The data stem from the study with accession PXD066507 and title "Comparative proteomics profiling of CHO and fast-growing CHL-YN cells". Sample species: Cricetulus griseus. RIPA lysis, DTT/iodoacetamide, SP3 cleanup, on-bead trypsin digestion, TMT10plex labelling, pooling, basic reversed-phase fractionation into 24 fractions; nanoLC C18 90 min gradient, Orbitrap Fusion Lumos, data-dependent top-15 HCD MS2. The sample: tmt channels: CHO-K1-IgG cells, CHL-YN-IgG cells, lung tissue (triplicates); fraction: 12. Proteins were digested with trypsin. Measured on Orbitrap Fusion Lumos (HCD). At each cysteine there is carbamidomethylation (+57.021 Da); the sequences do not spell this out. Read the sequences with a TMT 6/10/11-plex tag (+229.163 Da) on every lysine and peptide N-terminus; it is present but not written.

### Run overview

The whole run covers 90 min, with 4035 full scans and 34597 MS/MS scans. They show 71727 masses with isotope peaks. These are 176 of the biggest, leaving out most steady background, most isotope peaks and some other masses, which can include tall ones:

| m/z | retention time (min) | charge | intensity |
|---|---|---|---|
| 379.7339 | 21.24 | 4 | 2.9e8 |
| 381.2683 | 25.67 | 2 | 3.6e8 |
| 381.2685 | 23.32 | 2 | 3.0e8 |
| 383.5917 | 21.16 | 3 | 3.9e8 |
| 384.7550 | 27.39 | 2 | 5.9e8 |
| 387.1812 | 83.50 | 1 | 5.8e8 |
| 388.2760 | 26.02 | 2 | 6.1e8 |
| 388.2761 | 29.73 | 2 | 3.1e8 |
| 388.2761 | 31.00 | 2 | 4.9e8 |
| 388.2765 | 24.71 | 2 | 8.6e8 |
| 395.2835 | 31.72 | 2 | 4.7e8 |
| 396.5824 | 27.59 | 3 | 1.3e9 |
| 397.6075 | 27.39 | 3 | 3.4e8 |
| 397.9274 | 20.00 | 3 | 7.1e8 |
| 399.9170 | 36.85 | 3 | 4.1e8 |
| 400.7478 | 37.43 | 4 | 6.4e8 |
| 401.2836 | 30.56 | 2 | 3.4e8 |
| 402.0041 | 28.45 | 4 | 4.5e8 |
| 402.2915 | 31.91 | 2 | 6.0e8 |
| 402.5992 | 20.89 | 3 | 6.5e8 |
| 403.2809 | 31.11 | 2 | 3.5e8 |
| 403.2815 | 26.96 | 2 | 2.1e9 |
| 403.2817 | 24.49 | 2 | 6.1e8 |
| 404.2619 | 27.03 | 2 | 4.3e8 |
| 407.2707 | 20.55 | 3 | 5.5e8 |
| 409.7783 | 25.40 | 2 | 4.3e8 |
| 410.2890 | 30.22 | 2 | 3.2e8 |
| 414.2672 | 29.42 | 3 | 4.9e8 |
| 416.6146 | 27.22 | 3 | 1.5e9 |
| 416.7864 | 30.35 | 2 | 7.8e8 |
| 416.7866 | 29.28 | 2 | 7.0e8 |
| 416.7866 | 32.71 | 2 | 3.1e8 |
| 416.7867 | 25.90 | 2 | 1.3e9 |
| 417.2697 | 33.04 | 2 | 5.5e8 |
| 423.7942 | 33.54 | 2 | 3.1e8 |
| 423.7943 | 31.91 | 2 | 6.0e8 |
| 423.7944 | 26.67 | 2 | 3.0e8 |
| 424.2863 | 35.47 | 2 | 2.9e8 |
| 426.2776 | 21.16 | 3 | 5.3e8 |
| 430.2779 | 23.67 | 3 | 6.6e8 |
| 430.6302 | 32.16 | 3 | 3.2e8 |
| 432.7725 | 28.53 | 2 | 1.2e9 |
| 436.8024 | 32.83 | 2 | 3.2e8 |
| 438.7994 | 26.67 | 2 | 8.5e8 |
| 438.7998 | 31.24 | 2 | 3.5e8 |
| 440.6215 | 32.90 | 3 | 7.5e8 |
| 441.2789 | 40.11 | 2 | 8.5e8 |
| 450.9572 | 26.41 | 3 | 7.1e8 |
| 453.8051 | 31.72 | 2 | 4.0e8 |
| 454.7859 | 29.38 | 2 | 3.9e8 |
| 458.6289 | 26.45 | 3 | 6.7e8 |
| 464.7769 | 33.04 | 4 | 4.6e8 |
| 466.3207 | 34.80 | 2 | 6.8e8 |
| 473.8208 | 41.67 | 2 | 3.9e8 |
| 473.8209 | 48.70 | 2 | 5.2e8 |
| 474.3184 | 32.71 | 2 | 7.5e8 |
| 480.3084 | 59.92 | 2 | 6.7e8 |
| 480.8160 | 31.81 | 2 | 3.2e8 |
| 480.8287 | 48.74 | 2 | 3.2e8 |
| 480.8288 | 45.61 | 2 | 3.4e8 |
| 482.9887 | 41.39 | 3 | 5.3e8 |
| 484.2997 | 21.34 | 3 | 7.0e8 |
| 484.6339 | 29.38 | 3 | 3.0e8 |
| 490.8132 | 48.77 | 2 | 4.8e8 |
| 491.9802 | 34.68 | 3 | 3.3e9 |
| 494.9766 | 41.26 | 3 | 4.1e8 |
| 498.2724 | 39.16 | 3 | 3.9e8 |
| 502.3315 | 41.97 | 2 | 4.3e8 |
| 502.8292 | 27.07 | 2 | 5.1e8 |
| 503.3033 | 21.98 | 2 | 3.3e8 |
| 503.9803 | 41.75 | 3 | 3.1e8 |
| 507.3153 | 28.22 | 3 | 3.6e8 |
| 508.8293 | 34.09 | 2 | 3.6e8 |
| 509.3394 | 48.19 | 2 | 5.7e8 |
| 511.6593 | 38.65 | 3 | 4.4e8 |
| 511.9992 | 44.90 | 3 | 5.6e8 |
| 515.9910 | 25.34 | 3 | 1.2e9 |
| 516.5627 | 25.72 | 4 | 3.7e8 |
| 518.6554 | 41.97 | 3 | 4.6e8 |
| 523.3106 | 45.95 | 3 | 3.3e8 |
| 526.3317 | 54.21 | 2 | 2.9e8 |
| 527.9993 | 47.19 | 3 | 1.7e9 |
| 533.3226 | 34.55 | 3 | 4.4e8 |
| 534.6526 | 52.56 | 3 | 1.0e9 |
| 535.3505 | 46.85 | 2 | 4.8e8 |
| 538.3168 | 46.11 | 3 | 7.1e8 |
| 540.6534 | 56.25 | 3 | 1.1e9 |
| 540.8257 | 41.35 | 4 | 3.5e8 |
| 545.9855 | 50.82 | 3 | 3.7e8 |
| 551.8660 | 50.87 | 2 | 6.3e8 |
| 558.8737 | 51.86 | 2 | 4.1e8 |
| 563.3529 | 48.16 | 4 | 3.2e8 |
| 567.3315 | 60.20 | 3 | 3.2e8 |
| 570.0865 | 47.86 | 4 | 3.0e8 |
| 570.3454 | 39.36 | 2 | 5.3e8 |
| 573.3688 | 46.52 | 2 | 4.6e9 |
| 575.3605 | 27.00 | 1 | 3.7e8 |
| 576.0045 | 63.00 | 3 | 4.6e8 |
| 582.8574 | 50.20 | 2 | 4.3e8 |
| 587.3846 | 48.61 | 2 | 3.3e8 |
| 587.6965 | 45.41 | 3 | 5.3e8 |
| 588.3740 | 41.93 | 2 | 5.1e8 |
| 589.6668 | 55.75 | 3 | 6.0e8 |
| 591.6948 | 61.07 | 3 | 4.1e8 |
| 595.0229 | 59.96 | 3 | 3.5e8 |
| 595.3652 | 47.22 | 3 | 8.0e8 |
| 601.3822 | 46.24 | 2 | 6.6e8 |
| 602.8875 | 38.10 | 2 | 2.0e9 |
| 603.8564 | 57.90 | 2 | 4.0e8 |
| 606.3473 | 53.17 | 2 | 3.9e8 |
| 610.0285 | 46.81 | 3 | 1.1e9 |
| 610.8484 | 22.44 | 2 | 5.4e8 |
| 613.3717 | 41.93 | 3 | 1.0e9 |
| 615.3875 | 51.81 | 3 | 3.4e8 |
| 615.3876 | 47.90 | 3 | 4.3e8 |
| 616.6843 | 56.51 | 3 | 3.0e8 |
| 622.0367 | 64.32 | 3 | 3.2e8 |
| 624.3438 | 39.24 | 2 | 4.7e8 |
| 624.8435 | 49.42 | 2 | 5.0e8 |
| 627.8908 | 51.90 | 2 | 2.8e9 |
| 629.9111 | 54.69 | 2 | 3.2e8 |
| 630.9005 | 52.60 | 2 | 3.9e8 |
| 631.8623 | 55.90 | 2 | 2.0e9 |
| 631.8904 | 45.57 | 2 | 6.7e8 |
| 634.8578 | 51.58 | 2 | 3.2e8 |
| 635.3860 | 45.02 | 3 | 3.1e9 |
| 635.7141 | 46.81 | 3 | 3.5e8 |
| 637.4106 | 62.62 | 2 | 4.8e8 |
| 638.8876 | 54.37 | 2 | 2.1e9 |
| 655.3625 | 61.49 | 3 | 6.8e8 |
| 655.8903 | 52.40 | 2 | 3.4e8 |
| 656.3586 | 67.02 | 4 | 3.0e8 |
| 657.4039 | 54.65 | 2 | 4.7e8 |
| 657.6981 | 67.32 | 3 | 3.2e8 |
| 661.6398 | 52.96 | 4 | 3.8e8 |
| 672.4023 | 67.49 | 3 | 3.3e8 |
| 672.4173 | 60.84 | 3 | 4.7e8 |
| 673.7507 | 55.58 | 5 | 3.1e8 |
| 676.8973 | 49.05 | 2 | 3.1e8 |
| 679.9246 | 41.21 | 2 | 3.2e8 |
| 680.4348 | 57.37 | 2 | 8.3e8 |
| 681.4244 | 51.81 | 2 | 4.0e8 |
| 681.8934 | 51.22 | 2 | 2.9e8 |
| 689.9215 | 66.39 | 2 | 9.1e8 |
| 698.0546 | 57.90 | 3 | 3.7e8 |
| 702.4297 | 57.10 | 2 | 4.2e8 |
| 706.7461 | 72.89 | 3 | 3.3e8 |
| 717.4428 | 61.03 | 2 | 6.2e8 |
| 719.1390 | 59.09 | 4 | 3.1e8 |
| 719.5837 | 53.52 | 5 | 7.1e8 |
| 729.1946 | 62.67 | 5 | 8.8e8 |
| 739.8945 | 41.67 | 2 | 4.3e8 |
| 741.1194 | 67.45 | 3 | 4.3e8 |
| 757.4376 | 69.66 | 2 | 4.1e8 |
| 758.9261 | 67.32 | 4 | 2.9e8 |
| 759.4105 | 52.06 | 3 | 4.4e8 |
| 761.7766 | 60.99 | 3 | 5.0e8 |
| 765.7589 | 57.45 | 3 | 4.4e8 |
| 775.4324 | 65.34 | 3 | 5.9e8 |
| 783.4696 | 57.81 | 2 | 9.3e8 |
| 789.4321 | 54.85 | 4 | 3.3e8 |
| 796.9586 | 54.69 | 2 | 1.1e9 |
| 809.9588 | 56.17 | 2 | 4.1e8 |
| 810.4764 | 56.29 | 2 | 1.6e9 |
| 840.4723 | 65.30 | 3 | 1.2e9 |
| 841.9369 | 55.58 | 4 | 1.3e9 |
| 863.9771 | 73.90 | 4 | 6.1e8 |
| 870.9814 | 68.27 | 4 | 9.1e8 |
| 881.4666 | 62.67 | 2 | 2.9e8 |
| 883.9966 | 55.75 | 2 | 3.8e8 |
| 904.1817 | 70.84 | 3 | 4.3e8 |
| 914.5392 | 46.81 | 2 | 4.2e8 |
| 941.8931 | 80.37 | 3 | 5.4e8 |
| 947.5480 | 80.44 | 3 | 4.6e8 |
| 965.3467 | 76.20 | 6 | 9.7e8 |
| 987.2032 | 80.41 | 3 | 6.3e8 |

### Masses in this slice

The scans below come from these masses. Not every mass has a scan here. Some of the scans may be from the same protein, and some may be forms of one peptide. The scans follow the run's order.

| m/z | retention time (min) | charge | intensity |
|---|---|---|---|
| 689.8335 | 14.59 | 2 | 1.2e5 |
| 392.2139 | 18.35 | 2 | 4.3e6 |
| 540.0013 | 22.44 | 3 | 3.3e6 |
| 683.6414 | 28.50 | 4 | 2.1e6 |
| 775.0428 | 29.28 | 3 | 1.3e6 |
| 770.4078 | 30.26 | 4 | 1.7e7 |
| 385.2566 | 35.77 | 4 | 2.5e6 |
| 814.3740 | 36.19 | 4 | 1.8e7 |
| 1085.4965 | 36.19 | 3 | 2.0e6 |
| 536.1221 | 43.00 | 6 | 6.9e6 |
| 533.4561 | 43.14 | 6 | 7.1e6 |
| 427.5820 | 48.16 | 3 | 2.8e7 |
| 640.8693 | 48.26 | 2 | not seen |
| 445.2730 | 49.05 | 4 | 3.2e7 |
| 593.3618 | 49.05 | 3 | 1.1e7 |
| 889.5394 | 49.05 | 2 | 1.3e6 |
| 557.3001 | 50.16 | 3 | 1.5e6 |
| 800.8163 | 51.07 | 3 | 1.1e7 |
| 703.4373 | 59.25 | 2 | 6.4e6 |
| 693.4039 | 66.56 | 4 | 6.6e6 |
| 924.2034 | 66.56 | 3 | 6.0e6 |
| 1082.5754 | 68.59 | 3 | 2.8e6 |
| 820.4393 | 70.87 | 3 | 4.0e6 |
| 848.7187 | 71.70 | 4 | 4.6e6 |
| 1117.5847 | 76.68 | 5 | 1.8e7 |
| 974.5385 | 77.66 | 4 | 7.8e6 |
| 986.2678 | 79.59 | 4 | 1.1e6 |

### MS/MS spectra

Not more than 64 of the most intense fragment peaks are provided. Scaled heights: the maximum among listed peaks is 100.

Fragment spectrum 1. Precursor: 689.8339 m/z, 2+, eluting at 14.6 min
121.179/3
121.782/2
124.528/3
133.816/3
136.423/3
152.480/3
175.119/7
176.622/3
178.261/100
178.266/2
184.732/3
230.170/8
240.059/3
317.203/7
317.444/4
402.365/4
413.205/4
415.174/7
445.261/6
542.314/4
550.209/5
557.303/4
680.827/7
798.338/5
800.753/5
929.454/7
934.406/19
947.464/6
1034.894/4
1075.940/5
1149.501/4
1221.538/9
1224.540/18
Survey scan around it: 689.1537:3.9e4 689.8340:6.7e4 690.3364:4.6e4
First choice: SQPSSGSSPCR (80%)
Protein: Actin filament-associated protein 1 (Afap1, A0A8C2MWP3), if the peptide is right
Peak assignments:
934.406	y9
230.170	tag ion
317.203	b1
175.119	y1
929.454	b8-H2O
680.827	prec-H2O^2
415.174	y3-NH3
445.261	b2
947.464	b8
542.314	b3

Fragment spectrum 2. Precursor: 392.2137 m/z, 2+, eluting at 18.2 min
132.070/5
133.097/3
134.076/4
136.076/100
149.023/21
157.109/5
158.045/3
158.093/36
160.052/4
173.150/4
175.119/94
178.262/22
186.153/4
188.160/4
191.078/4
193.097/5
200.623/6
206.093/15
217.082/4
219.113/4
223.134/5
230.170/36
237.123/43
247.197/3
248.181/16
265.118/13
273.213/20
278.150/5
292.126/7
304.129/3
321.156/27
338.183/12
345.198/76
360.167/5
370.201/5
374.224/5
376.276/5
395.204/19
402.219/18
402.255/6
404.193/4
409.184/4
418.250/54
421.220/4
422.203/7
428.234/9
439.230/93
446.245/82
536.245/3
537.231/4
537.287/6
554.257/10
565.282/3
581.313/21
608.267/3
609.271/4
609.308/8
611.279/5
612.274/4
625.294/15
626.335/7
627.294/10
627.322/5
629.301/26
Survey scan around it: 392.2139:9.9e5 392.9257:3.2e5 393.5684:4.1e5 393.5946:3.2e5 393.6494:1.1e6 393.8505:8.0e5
First choice: no reliable match

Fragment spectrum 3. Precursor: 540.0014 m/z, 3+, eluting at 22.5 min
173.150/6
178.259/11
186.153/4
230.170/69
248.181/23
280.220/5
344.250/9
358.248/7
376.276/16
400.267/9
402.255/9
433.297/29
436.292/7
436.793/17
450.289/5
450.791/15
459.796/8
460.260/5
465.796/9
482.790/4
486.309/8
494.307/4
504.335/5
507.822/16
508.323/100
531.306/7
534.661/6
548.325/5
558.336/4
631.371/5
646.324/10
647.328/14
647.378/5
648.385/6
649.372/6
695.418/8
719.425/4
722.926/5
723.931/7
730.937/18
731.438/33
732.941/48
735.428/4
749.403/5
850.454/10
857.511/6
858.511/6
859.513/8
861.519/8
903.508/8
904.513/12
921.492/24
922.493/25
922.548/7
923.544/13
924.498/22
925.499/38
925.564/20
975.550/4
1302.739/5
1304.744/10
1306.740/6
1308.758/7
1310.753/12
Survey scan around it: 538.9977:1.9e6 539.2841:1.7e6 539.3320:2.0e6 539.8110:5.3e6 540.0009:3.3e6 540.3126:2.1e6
First choice: GKAPSSQQK (90%)
Protein: Actin filament-associated protein 1 (Afap1, A0A8C2MWP3)
Peak assignments:
230.170	tag ion
376.276	y1
903.508	y6
358.248	b3^2
450.289	b5^2
504.335	y2
719.425	y4

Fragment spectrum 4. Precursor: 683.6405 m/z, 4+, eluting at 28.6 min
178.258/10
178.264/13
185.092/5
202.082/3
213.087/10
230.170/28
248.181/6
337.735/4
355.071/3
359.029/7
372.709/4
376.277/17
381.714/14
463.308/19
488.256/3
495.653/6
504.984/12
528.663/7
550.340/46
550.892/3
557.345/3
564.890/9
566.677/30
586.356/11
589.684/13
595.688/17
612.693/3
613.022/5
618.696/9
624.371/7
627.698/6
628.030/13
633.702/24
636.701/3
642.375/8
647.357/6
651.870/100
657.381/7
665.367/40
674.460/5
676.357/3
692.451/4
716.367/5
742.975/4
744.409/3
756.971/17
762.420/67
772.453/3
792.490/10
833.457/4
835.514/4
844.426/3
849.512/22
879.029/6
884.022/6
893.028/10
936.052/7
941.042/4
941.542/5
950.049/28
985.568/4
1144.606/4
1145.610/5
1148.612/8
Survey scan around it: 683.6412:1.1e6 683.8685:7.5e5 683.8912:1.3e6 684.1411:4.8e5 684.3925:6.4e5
First choice: SKPKPASEANSNAPDSSK (99%)
Protein: Spermatogenesis associated, serine-rich 2 (Spats2, A0A8C2LTY8)
Peak assignments:
762.420	y5
550.340	y3
665.367	y4
566.677	b10^3
950.049	b12^2
230.170	tag ion
633.702	b12^3
849.512	b10^2
463.308	y2
595.688	b11^3
756.971	b8^2
376.277	y1
381.714	y5^2
504.984	b8^3
792.490	b9^2
893.028	b11^2
213.087	int(PD)
564.890	b4^2
528.663	b9^3
657.381	b13^3
647.357	y4-H2O
884.022	b11-H2O^2
185.092	int(PD-CO)
674.460	b2
941.542	b12-NH3^2
372.709	y5-H2O^2
692.451	b7^2
985.568	b13^2
337.735	b2^2
833.457	y6
941.042	b12-H2O^2
744.409	y5-H2O
202.082	int(NS)

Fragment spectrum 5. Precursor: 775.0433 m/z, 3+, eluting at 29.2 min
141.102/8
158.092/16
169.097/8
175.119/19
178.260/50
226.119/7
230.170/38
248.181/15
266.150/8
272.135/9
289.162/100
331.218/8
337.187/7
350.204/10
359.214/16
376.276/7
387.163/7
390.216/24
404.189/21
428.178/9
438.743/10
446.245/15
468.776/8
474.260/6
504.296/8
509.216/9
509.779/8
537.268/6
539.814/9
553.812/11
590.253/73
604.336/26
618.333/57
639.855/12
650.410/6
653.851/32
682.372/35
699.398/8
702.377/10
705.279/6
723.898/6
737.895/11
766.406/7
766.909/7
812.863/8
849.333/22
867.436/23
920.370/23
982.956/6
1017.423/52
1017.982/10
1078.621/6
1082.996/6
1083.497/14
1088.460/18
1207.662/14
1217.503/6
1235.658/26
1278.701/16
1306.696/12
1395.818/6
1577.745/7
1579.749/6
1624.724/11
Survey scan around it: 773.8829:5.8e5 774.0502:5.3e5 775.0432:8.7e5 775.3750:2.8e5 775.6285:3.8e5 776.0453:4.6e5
First choice: ESPRPPAAAEAPAGSDGEDGGR (99%)
Protein: LOW QUALITY PROTEIN: la-related protein 1 isoform X2 (Larp1, A0A8C2MEK4)
Peak assignments:
289.162	y3
590.253	y6
618.333	b10^2
1017.423	y11
230.170	tag ion
682.372	b4-NH3
653.851	b11^2
1235.658	b10
390.216	b5-NH3^2
920.370	y10
867.436	b16^2
849.333	y9
404.189	y4
175.119	y1
1088.460	y12
158.092	y1-NH3
359.214	b1
1278.701	a11
446.245	b2
1207.662	a10
1306.696	b11
737.895	b13^2
553.812	b9^2
1624.724	y18
1017.982	b19^2
350.204	b4^2
438.743	b6-NH3^2
702.377	b12^2
272.135	y3-NH3
428.178	int(PAGSD)
509.216	y11^2
141.102	int(PA-CO)
331.218	a1
699.398	b4
812.863	y18^2
169.097	int(PA)
509.779	b8-NH3^2
266.150	int(PPA)
766.909	b14^2 iso1
387.163	y4-NH3
766.406	b14^2
337.187	int(PPAA)
226.119	int(PAG)
474.260	b7-NH3^2
982.956	y21^2
537.268	int(PPAAAE)
1217.503	y13
705.279	y7

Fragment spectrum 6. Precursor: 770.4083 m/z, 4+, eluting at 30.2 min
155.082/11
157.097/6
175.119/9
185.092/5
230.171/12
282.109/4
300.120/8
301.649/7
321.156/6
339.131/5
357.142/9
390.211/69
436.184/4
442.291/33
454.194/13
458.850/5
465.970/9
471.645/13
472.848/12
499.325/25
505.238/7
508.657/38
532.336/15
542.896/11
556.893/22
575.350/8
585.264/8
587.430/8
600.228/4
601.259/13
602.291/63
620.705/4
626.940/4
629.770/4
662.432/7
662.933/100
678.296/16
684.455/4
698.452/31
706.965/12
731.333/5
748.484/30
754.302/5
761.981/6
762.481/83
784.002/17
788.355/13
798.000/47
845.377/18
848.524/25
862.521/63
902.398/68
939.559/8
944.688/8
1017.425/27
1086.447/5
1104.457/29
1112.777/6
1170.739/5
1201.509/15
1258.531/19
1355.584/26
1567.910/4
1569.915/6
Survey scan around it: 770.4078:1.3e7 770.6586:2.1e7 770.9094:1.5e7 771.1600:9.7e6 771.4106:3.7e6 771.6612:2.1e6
First choice: KKPAPDAQAEPGPSDGGGEPDGSAR (99%)
Protein: LOW QUALITY PROTEIN: la-related protein 1 isoform X2 (Larp1, A0A8C2MEK4)
Peak assignments:
662.933	b6^2
762.481	b8^2
390.211	y4
902.398	y10
602.291	y6
862.521	b10^2
798.000	b9^2
508.657	b8^3
442.291	b6^3
698.452	b7^2
1104.457	y12
1017.425	y11
1355.584	y15
556.893	b4^2
1258.531	y14
845.377	y9
678.296	y15^2
1201.509	y13
532.336	b9^3
788.355	y8
454.194	int(PGPSD)
601.259	y13^2
230.171	tag ion
472.848	b2^2
155.082	int(PG)
357.142	int(GPSD)
465.970	b7^3
175.119	y1
300.120	int(PSD)
575.350	b10^3
939.559	b12^2
585.264	y6-NH3
944.688	b2
587.430	b1
505.238	y5
301.649	y6^2
157.097	int(PS-CO)
1112.777	b4
1086.447	y12-H2O
731.333	y7
185.092	int(PS)
629.770	y14^2
282.109	int(PSD-H2O)

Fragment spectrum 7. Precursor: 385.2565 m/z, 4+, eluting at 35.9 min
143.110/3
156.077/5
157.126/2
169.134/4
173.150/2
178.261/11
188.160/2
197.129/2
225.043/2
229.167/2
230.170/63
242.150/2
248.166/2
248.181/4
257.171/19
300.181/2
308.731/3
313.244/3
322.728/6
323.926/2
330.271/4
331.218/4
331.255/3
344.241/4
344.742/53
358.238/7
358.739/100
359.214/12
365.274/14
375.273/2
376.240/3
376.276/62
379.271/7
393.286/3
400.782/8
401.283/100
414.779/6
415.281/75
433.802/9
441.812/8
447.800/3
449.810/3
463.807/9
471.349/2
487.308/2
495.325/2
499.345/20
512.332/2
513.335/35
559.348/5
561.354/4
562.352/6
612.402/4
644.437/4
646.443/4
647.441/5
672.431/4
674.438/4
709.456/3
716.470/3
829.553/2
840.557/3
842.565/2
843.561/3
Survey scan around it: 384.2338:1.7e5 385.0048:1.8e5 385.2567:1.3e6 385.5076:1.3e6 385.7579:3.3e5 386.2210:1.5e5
First choice: EKIPVHK (65%); or EKLPVHK (30%)
The sequence fits with Ile and with Leu.
Protein: glutaminase (A0A8C2M5D0)
Peak assignments under the best match:
358.739	b2^2
415.281	b3^2
230.170	tag ion
376.276	y1
513.335	y2
257.171	y2^2
359.214	b1
463.807	b4^2
169.134	int(PV-CO)
331.218	a1
612.402	y3
716.470	b2
709.456	y4
495.325	y2-H2O
829.553	b3
197.129	int(PV)
471.349	int(KI)

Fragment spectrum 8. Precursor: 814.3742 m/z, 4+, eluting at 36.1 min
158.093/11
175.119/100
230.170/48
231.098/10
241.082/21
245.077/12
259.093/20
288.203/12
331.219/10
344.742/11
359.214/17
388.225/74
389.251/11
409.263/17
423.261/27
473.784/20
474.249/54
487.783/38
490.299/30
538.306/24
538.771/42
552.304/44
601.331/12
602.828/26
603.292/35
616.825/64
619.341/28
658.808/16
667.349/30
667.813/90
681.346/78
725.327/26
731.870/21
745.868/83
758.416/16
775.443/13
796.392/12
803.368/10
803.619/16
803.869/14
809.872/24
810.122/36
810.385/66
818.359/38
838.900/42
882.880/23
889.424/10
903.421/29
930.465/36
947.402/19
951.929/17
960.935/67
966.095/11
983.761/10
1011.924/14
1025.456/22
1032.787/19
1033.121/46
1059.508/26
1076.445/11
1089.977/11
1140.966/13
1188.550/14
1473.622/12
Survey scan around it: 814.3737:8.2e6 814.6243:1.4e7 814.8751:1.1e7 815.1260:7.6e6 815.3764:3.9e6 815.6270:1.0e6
First choice: EKEEEEEEEGEDEEEGDRETTIR (99%)
Protein: Periodic tryptophan protein 2 homolog (Pwp2, A0A8C2QLU6)
Peak assignments:
175.119	y1
667.813	y11^2
745.868	b8^2
681.346	b7^2
388.225	y6^2
960.935	b12^2
810.385	b9^2
616.825	b6^2
474.249	y8^2
230.170	tag ion
552.304	b5^2
838.900	b10^2
538.771	y9^2
818.359	y14^2
487.783	b4^2
930.465	y8-NH3
810.122	prec-NH3^4
603.292	y10^2
490.299	y4
903.421	b11^2
619.341	y5
423.261	b3^2
725.327	y12^2
1059.508	y9-NH3
809.872	prec-H2O^4
882.880	y15^2
1025.456	b13^2
241.082	int(EE-H2O)
259.093	int(EE)
947.402	y16^2
359.214	b1
951.929	b12-H2O^2
758.416	y6-NH3
658.808	y11-H2O^2
1011.924	y17^2
1188.550	y10-NH3
1140.966	y19^2
775.443	y6
601.331	y5-H2O
245.077	int(ED)
288.203	y2
966.095	y22^3
158.093	y1-NH3
1089.977	b14^2
1076.445	y18^2
389.251	y3
231.098	int(ET)
331.219	a1

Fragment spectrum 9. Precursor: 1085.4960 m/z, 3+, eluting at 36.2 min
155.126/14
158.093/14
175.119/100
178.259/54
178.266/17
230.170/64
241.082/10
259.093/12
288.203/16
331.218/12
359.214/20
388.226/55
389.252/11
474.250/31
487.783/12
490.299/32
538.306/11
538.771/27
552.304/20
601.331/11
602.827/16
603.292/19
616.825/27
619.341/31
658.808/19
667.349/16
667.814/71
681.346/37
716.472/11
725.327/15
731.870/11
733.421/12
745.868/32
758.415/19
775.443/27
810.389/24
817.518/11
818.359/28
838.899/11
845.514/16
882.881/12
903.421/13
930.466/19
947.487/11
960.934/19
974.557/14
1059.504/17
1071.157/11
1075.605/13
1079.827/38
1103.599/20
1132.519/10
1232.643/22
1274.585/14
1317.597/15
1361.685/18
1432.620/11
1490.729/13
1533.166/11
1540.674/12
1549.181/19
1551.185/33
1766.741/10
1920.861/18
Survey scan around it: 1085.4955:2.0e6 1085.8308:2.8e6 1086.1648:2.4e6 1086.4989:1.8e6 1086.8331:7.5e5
Same neutral mass as scan 8, in a different charge state and at about the same time. Recurring here: that scan's y6^2, y8^2, y9^2, y10^2, y11^2, y12^2, y14^2 and y15^2.
First choice: EKEEEEEEEGEDEEEGDRETTIR (99%)
Protein: Periodic tryptophan protein 2 homolog (Pwp2, A0A8C2QLU6)
Peak assignments:
175.119	y1
667.814	y11^2
230.170	tag ion
388.226	y6^2
1079.827	prec-NH3^3
681.346	b7^2
490.299	y4
745.868	b8^2
474.250	y8^2
619.341	y5
818.359	y14^2
775.443	y6
616.825	b6^2
538.771	y9^2
810.389	b9^2
1232.643	b6
1103.599	b5
552.304	b5^2
359.214	b1
960.934	b12^2
758.415	y6-NH3
930.466	y8-NH3
603.292	y10^2
658.808	y11-H2O^2
1361.685	b7
1920.861	b12
1059.504	y9-NH3
845.514	b3
288.203	y2
725.327	y12^2
1317.597	y11-NH3
158.093	y1-NH3
974.557	b4
903.421	b11^2
1075.605	a5
1490.729	b8
331.218	a1
882.881	y15^2
1540.674	b22^2
487.783	b4^2
259.093	int(EE)
1432.620	y12-NH3
601.331	y5-H2O
389.252	y3
817.518	a3
947.487	y8
838.899	b10^2
716.472	b2
241.082	int(EE-H2O)

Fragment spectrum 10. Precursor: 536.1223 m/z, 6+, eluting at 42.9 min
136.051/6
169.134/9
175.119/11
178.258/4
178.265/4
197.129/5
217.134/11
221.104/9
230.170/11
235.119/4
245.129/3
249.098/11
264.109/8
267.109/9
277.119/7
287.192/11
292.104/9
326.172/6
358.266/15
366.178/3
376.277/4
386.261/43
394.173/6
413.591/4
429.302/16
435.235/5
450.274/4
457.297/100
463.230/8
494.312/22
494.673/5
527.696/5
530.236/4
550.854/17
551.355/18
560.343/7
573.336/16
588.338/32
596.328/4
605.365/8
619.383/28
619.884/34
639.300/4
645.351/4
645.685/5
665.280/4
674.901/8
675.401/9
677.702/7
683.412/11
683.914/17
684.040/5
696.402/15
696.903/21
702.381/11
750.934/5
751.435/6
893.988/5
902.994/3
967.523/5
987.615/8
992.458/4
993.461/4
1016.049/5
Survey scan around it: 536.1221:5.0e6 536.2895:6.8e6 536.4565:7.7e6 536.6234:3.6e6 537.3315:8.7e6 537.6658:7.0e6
First choice: GVAMNPVEH[Oxidation]PFGGGNHQHIGKPSTIR (30%); or GVAMNPVEHPFGGGNH[Oxidation]QHIGKPSTIR (30%); or GVAM[Oxidation]NPVEHPFGGGNHQHIGKPSTIR (10%); or GVAMNP[Oxidation]VEHPFGGGNHQHIGKPSTIR (10%)
Positional isomers that this scan does not fully resolve.
Protein: Large ribosomal subunit protein uL2 (Rpl8, A0A8C2QD22), if the peptide is right
Peak assignments under the best match:
457.297	b3
386.261	b2
619.884	y9^2 iso1
588.338	b4
619.383	y9^2
494.312	y7^2
551.355	y8^2 iso1
550.854	y8^2
683.914	y10^2 iso1
429.302	a3
573.336	y5
358.266	a2
230.170	tag ion
217.134	int(PF-CO)
175.119	y1
683.412	y10^2
287.192	b1
702.381	b5
675.401	y10-NH3^2 iso1
169.134	int(PV-CO)
674.901	y10-NH3^2
987.615	y7
560.343	a4
326.172	int(PVE)
197.129	int(PV)
645.685	y16^3
530.236	int(PFGGGN)
245.129	int(PF)

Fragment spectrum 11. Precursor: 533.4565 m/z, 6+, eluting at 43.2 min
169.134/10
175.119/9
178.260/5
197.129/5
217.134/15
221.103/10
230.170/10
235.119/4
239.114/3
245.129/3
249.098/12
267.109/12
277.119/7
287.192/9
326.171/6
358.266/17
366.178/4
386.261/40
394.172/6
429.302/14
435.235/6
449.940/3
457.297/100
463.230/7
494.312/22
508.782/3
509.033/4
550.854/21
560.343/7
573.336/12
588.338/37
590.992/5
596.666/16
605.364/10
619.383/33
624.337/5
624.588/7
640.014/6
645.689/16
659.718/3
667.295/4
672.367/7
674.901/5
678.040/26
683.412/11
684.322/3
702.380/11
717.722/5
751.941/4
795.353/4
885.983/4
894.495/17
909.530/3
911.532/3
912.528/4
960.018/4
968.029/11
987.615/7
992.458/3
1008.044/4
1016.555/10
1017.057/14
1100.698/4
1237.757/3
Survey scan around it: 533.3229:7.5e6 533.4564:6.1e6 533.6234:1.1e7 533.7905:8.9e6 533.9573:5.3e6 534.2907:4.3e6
First choice: GVAMNPVEHPFGGGNHQHIGKPSTIR (99%)
Protein: Large ribosomal subunit protein uL2 (Rpl8, A0A8C2QD22)
Peak assignments:
457.297	b3
386.261	b2
588.338	b4
619.383	y9^2
678.040	y17^3
494.312	y7^2
550.854	y8^2
894.495	y15^2
358.266	a2
645.689	y16^3
596.666	y15^3
217.134	int(PF-CO)
1017.057	y17^2 iso1
429.302	a3
573.336	y5
267.109	int(EH)
249.098	int(EH-H2O)
702.380	b5
683.412	y10^2
968.029	y16^2
169.134	int(PV-CO)
230.170	tag ion
1016.555	y17^2
287.192	b1
175.119	y1
987.615	y7
463.230	int(PVEH)
560.343	a4
326.171	int(PVE)
197.129	int(PV)
674.901	y10-NH3^2
885.983	y15-NH3^2
235.119	int(HP)
1100.698	y8
366.178	int(VEH)
1008.044	y17-NH3^2
751.941	y11^2
1237.757	y9
245.129	int(PF)
239.114	int(EH-CO)

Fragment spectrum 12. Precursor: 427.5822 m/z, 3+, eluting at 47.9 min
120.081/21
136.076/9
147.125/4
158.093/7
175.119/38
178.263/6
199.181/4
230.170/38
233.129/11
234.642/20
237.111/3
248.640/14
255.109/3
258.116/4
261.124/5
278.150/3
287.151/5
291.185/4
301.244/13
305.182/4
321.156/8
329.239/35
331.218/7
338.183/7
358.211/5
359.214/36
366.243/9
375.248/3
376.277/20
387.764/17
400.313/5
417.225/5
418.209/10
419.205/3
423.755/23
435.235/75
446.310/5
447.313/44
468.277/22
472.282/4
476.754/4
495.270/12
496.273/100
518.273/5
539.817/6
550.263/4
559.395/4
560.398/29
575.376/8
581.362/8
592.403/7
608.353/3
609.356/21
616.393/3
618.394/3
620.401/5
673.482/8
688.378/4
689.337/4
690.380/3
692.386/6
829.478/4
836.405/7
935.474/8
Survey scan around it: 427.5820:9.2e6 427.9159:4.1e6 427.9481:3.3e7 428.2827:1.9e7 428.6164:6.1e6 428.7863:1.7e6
First choice: VVFRDPYR (99%)
Protein: Large ribosomal subunit protein uL2 (Rpl8, A0A8C2QD22)
Peak assignments:
435.235	y3
230.170	tag ion
175.119	y1
329.239	b1
423.755	b5^2
120.081	imm(F)
301.244	a1
418.209	y3-NH3
366.243	b4^2
136.076	imm(Y)
575.376	b3
321.156	y2-NH3
935.474	y7-NH3
836.405	y6-NH3
338.183	y2
158.093	y1-NH3
400.313	a2
417.225	y3-H2O
518.273	int(VFRD)
829.478	b5-NH3
689.337	y5-NH3
550.263	y4
476.754	y7^2
472.282	b6^2
419.205	int(FRD)

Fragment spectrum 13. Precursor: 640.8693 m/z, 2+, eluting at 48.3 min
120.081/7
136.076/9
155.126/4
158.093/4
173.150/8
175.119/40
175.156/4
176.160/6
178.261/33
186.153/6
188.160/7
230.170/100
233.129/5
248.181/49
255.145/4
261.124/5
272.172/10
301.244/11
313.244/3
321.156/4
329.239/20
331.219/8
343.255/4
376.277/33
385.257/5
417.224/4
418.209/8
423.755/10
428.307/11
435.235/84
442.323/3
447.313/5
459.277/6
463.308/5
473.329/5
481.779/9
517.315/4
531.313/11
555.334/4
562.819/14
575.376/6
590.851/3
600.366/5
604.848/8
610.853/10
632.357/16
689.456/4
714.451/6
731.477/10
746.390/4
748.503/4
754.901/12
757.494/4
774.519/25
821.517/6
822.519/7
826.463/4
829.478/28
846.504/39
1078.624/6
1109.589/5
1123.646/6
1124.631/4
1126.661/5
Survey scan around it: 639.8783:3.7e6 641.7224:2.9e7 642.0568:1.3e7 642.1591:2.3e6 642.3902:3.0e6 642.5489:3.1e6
Same neutral mass as scan 12, in a different charge state and at about the same time. The peaks in common include that scan's b1, b3, b5^2, y1 and y3.
First choice: VVFRDPYR (99%)
Protein: Large ribosomal subunit protein uL2 (Rpl8, A0A8C2QD22)
Peak assignments:
230.170	tag ion
435.235	y3
175.119	y1
846.504	b5
829.478	b5-NH3
329.239	b1
632.357	prec-NH3^2
428.307	b2
301.244	a1
731.477	b4
423.755	b5^2
136.076	imm(Y)
418.209	y3-NH3
120.081	imm(F)
714.451	b4-NH3
575.376	b3
321.156	y2-NH3
158.093	y1-NH3
417.224	y3-H2O

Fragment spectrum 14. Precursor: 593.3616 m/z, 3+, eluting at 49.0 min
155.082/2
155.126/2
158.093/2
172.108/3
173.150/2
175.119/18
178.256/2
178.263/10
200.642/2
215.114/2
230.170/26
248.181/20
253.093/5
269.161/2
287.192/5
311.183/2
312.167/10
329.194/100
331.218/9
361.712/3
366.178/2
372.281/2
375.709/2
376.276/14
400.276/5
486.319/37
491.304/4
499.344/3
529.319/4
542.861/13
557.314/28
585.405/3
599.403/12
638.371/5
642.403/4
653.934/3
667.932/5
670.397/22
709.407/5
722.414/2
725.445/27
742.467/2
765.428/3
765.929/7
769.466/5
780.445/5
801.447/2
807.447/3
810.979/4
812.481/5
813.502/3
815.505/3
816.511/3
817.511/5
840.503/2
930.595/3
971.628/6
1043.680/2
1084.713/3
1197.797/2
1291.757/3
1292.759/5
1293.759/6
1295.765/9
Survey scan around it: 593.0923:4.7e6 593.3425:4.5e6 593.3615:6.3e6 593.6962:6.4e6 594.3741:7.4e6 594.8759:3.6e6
First choice: GIVKDIIHDPGR (99%)
Protein: Large ribosomal subunit protein uL2 (Rpl8, A0A8C2QD22)
Peak assignments:
329.194	y3
486.319	b5^2
725.445	b9^2
230.170	tag ion
175.119	y1
542.861	b6^2
599.403	b7^2
312.167	y3-NH3
971.628	b5
253.093	int(HD)
667.932	b8^2
287.192	b1
400.276	b2
499.344	b3
807.447	y7
1084.713	b6
311.183	y3-H2O
372.281	a2
215.114	y2-NH3
158.093	y1-NH3
366.178	int(IHD)
1197.797	b7
155.082	int(PG)

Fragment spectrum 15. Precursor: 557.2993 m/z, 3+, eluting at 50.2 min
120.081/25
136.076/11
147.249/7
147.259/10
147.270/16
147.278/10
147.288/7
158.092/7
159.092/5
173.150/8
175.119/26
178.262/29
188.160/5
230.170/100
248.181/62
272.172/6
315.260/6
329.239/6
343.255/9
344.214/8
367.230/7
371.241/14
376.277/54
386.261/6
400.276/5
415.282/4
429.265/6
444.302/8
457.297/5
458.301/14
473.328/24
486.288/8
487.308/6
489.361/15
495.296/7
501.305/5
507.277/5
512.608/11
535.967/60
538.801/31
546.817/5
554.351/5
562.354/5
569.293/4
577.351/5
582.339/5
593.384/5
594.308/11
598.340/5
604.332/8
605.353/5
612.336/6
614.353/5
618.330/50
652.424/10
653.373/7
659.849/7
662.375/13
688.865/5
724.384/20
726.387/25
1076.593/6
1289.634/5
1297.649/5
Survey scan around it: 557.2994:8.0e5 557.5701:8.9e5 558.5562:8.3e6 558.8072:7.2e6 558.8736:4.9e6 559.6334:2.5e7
First choice: LKECMDM[Oxidation]LR (85%); or LKECM[Oxidation]DMLR (5%)
Positional isomers that this scan does not fully resolve.
Protein: glutaminase (A0A8C2M5D0)
Peak assignments under the best match:
230.170	tag ion
535.967	prec-CH4SO^3
618.330	b6^2
175.119	y1
371.241	y3-CH4SO
343.255	b1
486.288	b4-H2O^2
158.092	y1-NH3
495.296	b4^2
315.260	a1
415.282	b3^2

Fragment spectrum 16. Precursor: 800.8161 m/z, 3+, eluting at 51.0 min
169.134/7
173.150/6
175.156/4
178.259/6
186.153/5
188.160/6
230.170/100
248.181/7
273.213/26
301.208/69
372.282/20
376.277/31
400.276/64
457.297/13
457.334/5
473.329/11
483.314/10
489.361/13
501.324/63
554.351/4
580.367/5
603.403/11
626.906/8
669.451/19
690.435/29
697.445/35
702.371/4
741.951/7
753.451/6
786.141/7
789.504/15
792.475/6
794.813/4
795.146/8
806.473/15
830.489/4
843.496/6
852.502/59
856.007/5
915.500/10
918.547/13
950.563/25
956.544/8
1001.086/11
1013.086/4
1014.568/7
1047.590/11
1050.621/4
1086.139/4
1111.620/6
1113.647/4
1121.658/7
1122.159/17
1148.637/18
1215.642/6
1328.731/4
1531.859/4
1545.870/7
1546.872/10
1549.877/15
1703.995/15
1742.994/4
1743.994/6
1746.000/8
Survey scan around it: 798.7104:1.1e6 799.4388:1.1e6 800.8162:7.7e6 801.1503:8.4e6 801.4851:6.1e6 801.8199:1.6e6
First choice: AVTPVPTKTEEVSNLK (99%)
Protein: LOW QUALITY PROTEIN: la-related protein 1 isoform X2 (Larp1, A0A8C2MEK4)
Peak assignments:
230.170	tag ion
301.208	b1
400.276	b2
501.324	b3
852.502	y11^2
697.445	b5
376.277	y1
690.435	y4
273.213	a1
950.563	y13^2
372.282	a2
669.451	a5
1148.637	y8
789.504	y5
1703.995	y11
806.473	b11^2
489.361	y2
918.547	y6
1047.590	y7
603.403	y3
473.329	a3
1001.086	y14^2
915.500	int(PTKTEE)
483.314	b3-H2O
795.146	prec-NH3^3
956.544	b14^2
626.906	b8^2
741.951	b10^2
753.451	y9^2
843.496	y11-H2O^2
856.007	b12^2
580.367	b4-H2O
794.813	prec-H2O^3
1050.621	y15^2
1013.086	b15^2

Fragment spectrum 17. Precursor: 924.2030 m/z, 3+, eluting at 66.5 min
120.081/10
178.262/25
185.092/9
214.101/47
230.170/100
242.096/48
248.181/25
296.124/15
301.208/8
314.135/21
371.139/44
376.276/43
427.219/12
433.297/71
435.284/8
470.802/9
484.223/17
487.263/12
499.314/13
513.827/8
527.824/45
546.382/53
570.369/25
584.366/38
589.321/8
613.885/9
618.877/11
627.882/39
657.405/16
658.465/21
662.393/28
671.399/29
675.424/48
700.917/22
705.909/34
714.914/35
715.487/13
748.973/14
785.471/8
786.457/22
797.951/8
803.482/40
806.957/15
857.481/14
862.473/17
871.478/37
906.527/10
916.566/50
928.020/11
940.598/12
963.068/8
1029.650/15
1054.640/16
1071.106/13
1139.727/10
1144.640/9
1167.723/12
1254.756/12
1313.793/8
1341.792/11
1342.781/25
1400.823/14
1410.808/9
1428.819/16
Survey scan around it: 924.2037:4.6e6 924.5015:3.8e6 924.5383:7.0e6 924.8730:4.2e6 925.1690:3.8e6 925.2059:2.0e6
First choice: AKGPGAGGLSSSPSEILQELGK (99%)
Protein: glutaminase (A0A8C2M5D0)
Peak assignments:
230.170	tag ion
433.297	y2
546.382	y3
916.566	y6
675.424	y4
527.824	b8^2
376.276	y1
803.482	y5
627.882	b10^2
584.366	b9^2
871.478	b15^2
714.914	b12^2
705.909	b12-H2O^2
671.399	b11^2
662.393	b11-H2O^2
1342.781	y10
786.457	y5-NH3
658.465	b2
314.135	int(PSE)
862.473	b15-H2O^2
1428.819	b12
1054.640	b8
296.124	int(PSE-H2O)
806.957	b14^2
1029.650	y7
1400.823	a12
715.487	b3
499.314	b7^2
1167.723	b9
940.598	b6
427.219	int(PSEI)
1254.756	b10
928.020	b16^2
618.877	b10-H2O^2
1341.792	b11
1139.727	a9
470.802	b6^2
185.092	int(SP)
1410.808	b12-H2O
797.951	b14-H2O^2
785.471	y5-H2O
301.208	b1
435.284	b5^2
1313.793	a11

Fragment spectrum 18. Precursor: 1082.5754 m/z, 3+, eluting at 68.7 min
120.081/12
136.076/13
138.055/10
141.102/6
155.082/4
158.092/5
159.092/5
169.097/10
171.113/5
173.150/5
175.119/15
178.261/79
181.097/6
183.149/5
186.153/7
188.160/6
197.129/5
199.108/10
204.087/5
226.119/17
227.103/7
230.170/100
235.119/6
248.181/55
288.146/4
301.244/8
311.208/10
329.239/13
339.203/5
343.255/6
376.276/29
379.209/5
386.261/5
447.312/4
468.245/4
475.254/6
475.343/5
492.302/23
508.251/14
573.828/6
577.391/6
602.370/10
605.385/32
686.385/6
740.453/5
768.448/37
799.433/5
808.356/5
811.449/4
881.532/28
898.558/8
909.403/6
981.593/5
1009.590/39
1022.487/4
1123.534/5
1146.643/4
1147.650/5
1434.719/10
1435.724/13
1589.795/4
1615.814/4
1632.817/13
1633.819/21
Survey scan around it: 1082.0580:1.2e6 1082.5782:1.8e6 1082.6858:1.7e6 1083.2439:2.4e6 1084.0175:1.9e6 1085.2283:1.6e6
First choice: VYIYLQHPAGIEPTPTLTLTGQDEFGR (99%)
Protein: Integrin alpha-5 (Itga5, A0A061IJ01)
Peak assignments:
230.170	tag ion
1009.590	b6
768.448	b4
605.385	b3
881.532	b5
492.302	b2
1633.819	y15 iso1
226.119	int(PAG)
175.119	y1
508.251	y4
329.239	b1
136.076	imm(Y)
1632.817	y15
1435.724	y13 iso1
120.081	imm(F)
1434.719	y13
301.244	a1
573.828	b7^2
686.385	b10^2
909.403	y8
577.391	a3
1123.534	y10
379.209	y3
740.453	a4
808.356	y7
339.203	int(PAGI)
1147.650	b7 iso1
981.593	a6
158.092	y1-NH3
1022.487	y9
1146.643	b7
468.245	int(PAGIE)

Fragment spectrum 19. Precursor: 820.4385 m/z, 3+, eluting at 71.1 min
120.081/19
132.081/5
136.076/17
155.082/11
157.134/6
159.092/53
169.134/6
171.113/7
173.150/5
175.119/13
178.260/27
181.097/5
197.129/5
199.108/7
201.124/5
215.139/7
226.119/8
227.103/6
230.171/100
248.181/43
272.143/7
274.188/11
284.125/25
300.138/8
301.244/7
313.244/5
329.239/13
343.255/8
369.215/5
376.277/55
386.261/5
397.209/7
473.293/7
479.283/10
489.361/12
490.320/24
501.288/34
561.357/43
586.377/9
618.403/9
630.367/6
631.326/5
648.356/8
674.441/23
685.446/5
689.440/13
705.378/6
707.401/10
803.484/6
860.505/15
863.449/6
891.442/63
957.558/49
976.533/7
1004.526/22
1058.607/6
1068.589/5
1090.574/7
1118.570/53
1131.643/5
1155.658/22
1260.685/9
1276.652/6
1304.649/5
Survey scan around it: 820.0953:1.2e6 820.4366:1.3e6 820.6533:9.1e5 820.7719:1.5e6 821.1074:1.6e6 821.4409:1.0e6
First choice: VGDFGDAINWPTPGEIANK (99%)
Protein: LOW QUALITY PROTEIN: la-related protein 1 isoform X2 (Larp1, A0A8C2MEK4)
Peak assignments:
230.171	tag ion
891.442	b7
376.277	y1
159.092	imm(W)
1118.570	b9
957.558	y7
561.357	y3
501.288	b3
284.125	int(PGE)
490.320	y2
674.441	y4
1004.526	b8
1155.658	y9
120.081	imm(F)
860.505	y6
329.239	b1
155.082	int(PG)
479.283	y7^2
648.356	b4
397.209	int(PGEI)
171.113	int(PT-CO)
199.108	int(PT)
473.293	a3
1090.574	a9
976.533	a8
301.244	a1
705.378	b5
1058.607	y8
1276.652	a10
803.484	y5
863.449	a7
386.261	b2
1304.649	b10
181.097	int(PT-H2O)

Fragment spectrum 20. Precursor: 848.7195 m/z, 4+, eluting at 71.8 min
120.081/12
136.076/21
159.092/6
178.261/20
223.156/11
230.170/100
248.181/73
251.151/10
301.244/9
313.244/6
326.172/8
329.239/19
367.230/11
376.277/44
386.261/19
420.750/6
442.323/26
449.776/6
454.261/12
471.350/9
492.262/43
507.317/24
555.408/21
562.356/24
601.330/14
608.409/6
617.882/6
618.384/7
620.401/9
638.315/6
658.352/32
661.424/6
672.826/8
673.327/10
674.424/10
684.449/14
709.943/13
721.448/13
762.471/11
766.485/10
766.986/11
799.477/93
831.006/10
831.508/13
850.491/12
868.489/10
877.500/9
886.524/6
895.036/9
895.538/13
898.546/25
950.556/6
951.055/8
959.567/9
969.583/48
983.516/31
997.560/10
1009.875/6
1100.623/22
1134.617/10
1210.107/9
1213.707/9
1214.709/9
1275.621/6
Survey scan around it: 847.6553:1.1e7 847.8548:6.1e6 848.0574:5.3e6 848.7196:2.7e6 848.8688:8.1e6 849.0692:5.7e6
First choice: HSFGPLDYESLQQELALKDTVWK (99%)
Protein: glutaminase (A0A8C2M5D0)
Peak assignments:
230.170	tag ion
376.277	y1
492.262	b7^2
658.352	b4
983.516	b7
562.356	y2
136.076	imm(Y)
601.330	b3
709.943	y8^2
895.538	y11^2 iso1
831.508	y10^2 iso1
454.261	b2
120.081	imm(F)
367.230	b1
766.986	y9^2 iso1
762.471	y4
674.424	y7^2
766.485	y9^2
673.327	b10-H2O^2 iso1
831.006	y10^2
868.489	b6
895.036	y11^2
877.500	y5
672.826	b10-H2O^2
326.172	int(PLD)
951.055	y12-NH3^2 iso1
618.384	y6^2 iso1
638.315	b9^2
159.092	imm(W)
950.556	y12-NH3^2
617.882	y6^2
661.424	y3
1275.621	b9
886.524	y11-NH3^2

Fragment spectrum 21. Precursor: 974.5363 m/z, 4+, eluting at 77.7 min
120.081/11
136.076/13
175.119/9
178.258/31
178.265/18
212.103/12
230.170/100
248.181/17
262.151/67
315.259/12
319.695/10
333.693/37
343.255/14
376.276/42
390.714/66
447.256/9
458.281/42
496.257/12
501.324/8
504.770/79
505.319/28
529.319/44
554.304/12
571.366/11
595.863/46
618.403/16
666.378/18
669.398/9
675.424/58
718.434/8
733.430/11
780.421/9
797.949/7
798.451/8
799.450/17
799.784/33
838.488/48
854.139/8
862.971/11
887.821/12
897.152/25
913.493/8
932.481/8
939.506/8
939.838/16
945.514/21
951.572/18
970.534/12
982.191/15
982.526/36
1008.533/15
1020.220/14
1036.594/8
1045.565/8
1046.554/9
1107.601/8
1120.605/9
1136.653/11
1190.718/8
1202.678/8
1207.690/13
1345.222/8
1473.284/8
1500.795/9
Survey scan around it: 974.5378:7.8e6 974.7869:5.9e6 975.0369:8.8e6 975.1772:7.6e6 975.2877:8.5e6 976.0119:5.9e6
First choice: LDIFKDFQEETVKDYEAGQLYGLEK (99%)
Protein: LOW QUALITY PROTEIN: la-related protein 1 isoform X2 (Larp1, A0A8C2MEK4)
Peak assignments:
230.170	tag ion
675.424	y4
838.488	y5
595.863	b6^2
458.281	b2
376.276	y1
982.526	b19^3 iso1
799.784	b14^3 iso1
505.319	y2
951.572	y6
799.450	b14^3
939.838	b18^3 iso1
618.403	y3
982.191	b19^3
343.255	b1
1207.690	y9
136.076	imm(Y)
315.259	a1
1136.653	y8
733.430	b8^2
571.366	b3
120.081	imm(F)
669.398	b7^2
1190.718	b6
718.434	b4
939.506	b18^3
798.451	b9^2 iso1
797.949	b9^2

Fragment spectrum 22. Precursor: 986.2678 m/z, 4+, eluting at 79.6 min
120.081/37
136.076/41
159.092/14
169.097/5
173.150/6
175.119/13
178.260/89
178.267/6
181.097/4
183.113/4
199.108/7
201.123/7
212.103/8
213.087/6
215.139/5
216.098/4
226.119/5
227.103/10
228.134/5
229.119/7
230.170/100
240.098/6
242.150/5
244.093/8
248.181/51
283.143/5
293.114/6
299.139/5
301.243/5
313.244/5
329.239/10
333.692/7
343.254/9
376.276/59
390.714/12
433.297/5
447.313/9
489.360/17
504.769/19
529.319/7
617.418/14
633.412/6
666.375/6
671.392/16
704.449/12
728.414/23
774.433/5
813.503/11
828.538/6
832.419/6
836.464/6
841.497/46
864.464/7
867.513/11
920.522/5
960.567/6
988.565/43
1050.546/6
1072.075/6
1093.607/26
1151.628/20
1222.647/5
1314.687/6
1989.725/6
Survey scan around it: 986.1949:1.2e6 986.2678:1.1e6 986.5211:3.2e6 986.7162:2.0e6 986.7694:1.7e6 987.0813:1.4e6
First choice: VINDGLFYYEQDLWTEKFEPEYSQIK (99%)
Protein: LOW QUALITY PROTEIN: la-related protein 1 isoform X2 (Larp1, A0A8C2MEK4)
Peak assignments:
230.170	tag ion
376.276	y1
841.497	b6
988.565	b7
136.076	imm(Y)
120.081	imm(F)
1093.607	y7
728.414	b5
1151.628	b8
489.360	y2
671.392	b4
159.092	imm(W)
617.418	y3
704.449	y4
867.513	y5
813.503	a6
227.103	int(EP)
329.239	b1
244.093	int(QD)
201.123	int(DL-CO)
199.108	int(EP-CO)
229.119	int(DL)
960.567	a7
1314.687	b9
1072.075	y13^2
293.114	int(YE)
228.134	int(IN)
301.243	a1
774.433	int(WTEK)
1222.647	y8
242.150	int(QI)
216.098	int(SQ)

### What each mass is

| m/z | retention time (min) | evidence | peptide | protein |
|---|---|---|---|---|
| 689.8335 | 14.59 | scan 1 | SQPSSGSSPCR (uncertain) | Afap1, if the peptide is right |
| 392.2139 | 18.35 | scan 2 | unknown | - |
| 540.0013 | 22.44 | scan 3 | GKAPSSQQK | Afap1 |
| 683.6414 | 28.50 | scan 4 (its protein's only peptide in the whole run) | SKPKPASEANSNAPDSSK | Spats2 (rests on one peptide) |
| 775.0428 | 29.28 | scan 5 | ESPRPPAAAEAPAGSDGEDGGR | Larp1 |
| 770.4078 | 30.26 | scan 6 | KKPAPDAQAEPGPSDGGGEPDGSAR | Larp1 |
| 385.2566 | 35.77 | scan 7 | EKIPVHK (I or L uncertain) | glutaminase (A0A8C2M5D0) |
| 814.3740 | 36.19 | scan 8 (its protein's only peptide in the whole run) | EKEEEEEEEGEDEEEGDRETTIR | Pwp2 (rests on one peptide) |
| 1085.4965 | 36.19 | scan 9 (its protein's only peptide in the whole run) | EKEEEEEEEGEDEEEGDRETTIR | Pwp2 (rests on one peptide) |
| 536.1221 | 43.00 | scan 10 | GVAMNPVEH[Oxidation]PFGGGNHQHIGKPSTIR (only a guess) | Rpl8, if the peptide is right |
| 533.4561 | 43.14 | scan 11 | GVAMNPVEHPFGGGNHQHIGKPSTIR | Rpl8 |
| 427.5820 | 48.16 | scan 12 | VVFRDPYR | Rpl8 |
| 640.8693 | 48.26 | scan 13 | VVFRDPYR | Rpl8 |
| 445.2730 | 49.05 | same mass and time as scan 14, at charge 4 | GIVKDIIHDPGR | Rpl8 |
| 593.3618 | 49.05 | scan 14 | GIVKDIIHDPGR | Rpl8 |
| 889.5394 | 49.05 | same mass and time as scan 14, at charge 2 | GIVKDIIHDPGR | Rpl8 |
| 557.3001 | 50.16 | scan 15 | LKECMDM[Oxidation]LR (site uncertain) | glutaminase (A0A8C2M5D0) |
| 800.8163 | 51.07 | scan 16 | AVTPVPTKTEEVSNLK | Larp1 |
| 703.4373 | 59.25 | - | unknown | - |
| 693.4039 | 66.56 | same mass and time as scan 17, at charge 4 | AKGPGAGGLSSSPSEILQELGK | glutaminase (A0A8C2M5D0) |
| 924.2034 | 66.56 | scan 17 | AKGPGAGGLSSSPSEILQELGK | glutaminase (A0A8C2M5D0) |
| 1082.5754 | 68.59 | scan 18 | VYIYLQHPAGIEPTPTLTLTGQDEFGR | Itga5 |
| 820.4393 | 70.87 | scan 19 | VGDFGDAINWPTPGEIANK | Larp1 |
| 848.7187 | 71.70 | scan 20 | HSFGPLDYESLQQELALKDTVWK | glutaminase (A0A8C2M5D0) |
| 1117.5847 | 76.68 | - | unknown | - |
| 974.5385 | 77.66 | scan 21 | LDIFKDFQEETVKDYEAGQLYGLEK | Larp1 |
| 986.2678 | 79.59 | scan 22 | VINDGLFYYEQDLWTEKFEPEYSQIK | Larp1 |

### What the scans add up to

- Scans 5, 6, 16, 19, 21 and 22: 6 peptides of LOW QUALITY PROTEIN: la-related protein 1 isoform X2 (Larp1, A0A8C2MEK4). These scans cover residues 26-50, 67-88, 140-158, 501-516, 655-680 and 945-969 of its 1072 residues.
- Scans 7, 15, 17 and 20: 4 peptides of glutaminase (A0A8C2M5D0). These scans cover residues 64-85, 154-160, 177-185 and 541-563 of its 588 residues.
- Scans 11, 12, 13 and 14: 3 peptides of Large ribosomal subunit protein uL2 (Rpl8, A0A8C2QD22). These scans cover residues 43-54, 61-68 and 208-233 of its 264 residues. Scan 10 may belong here too.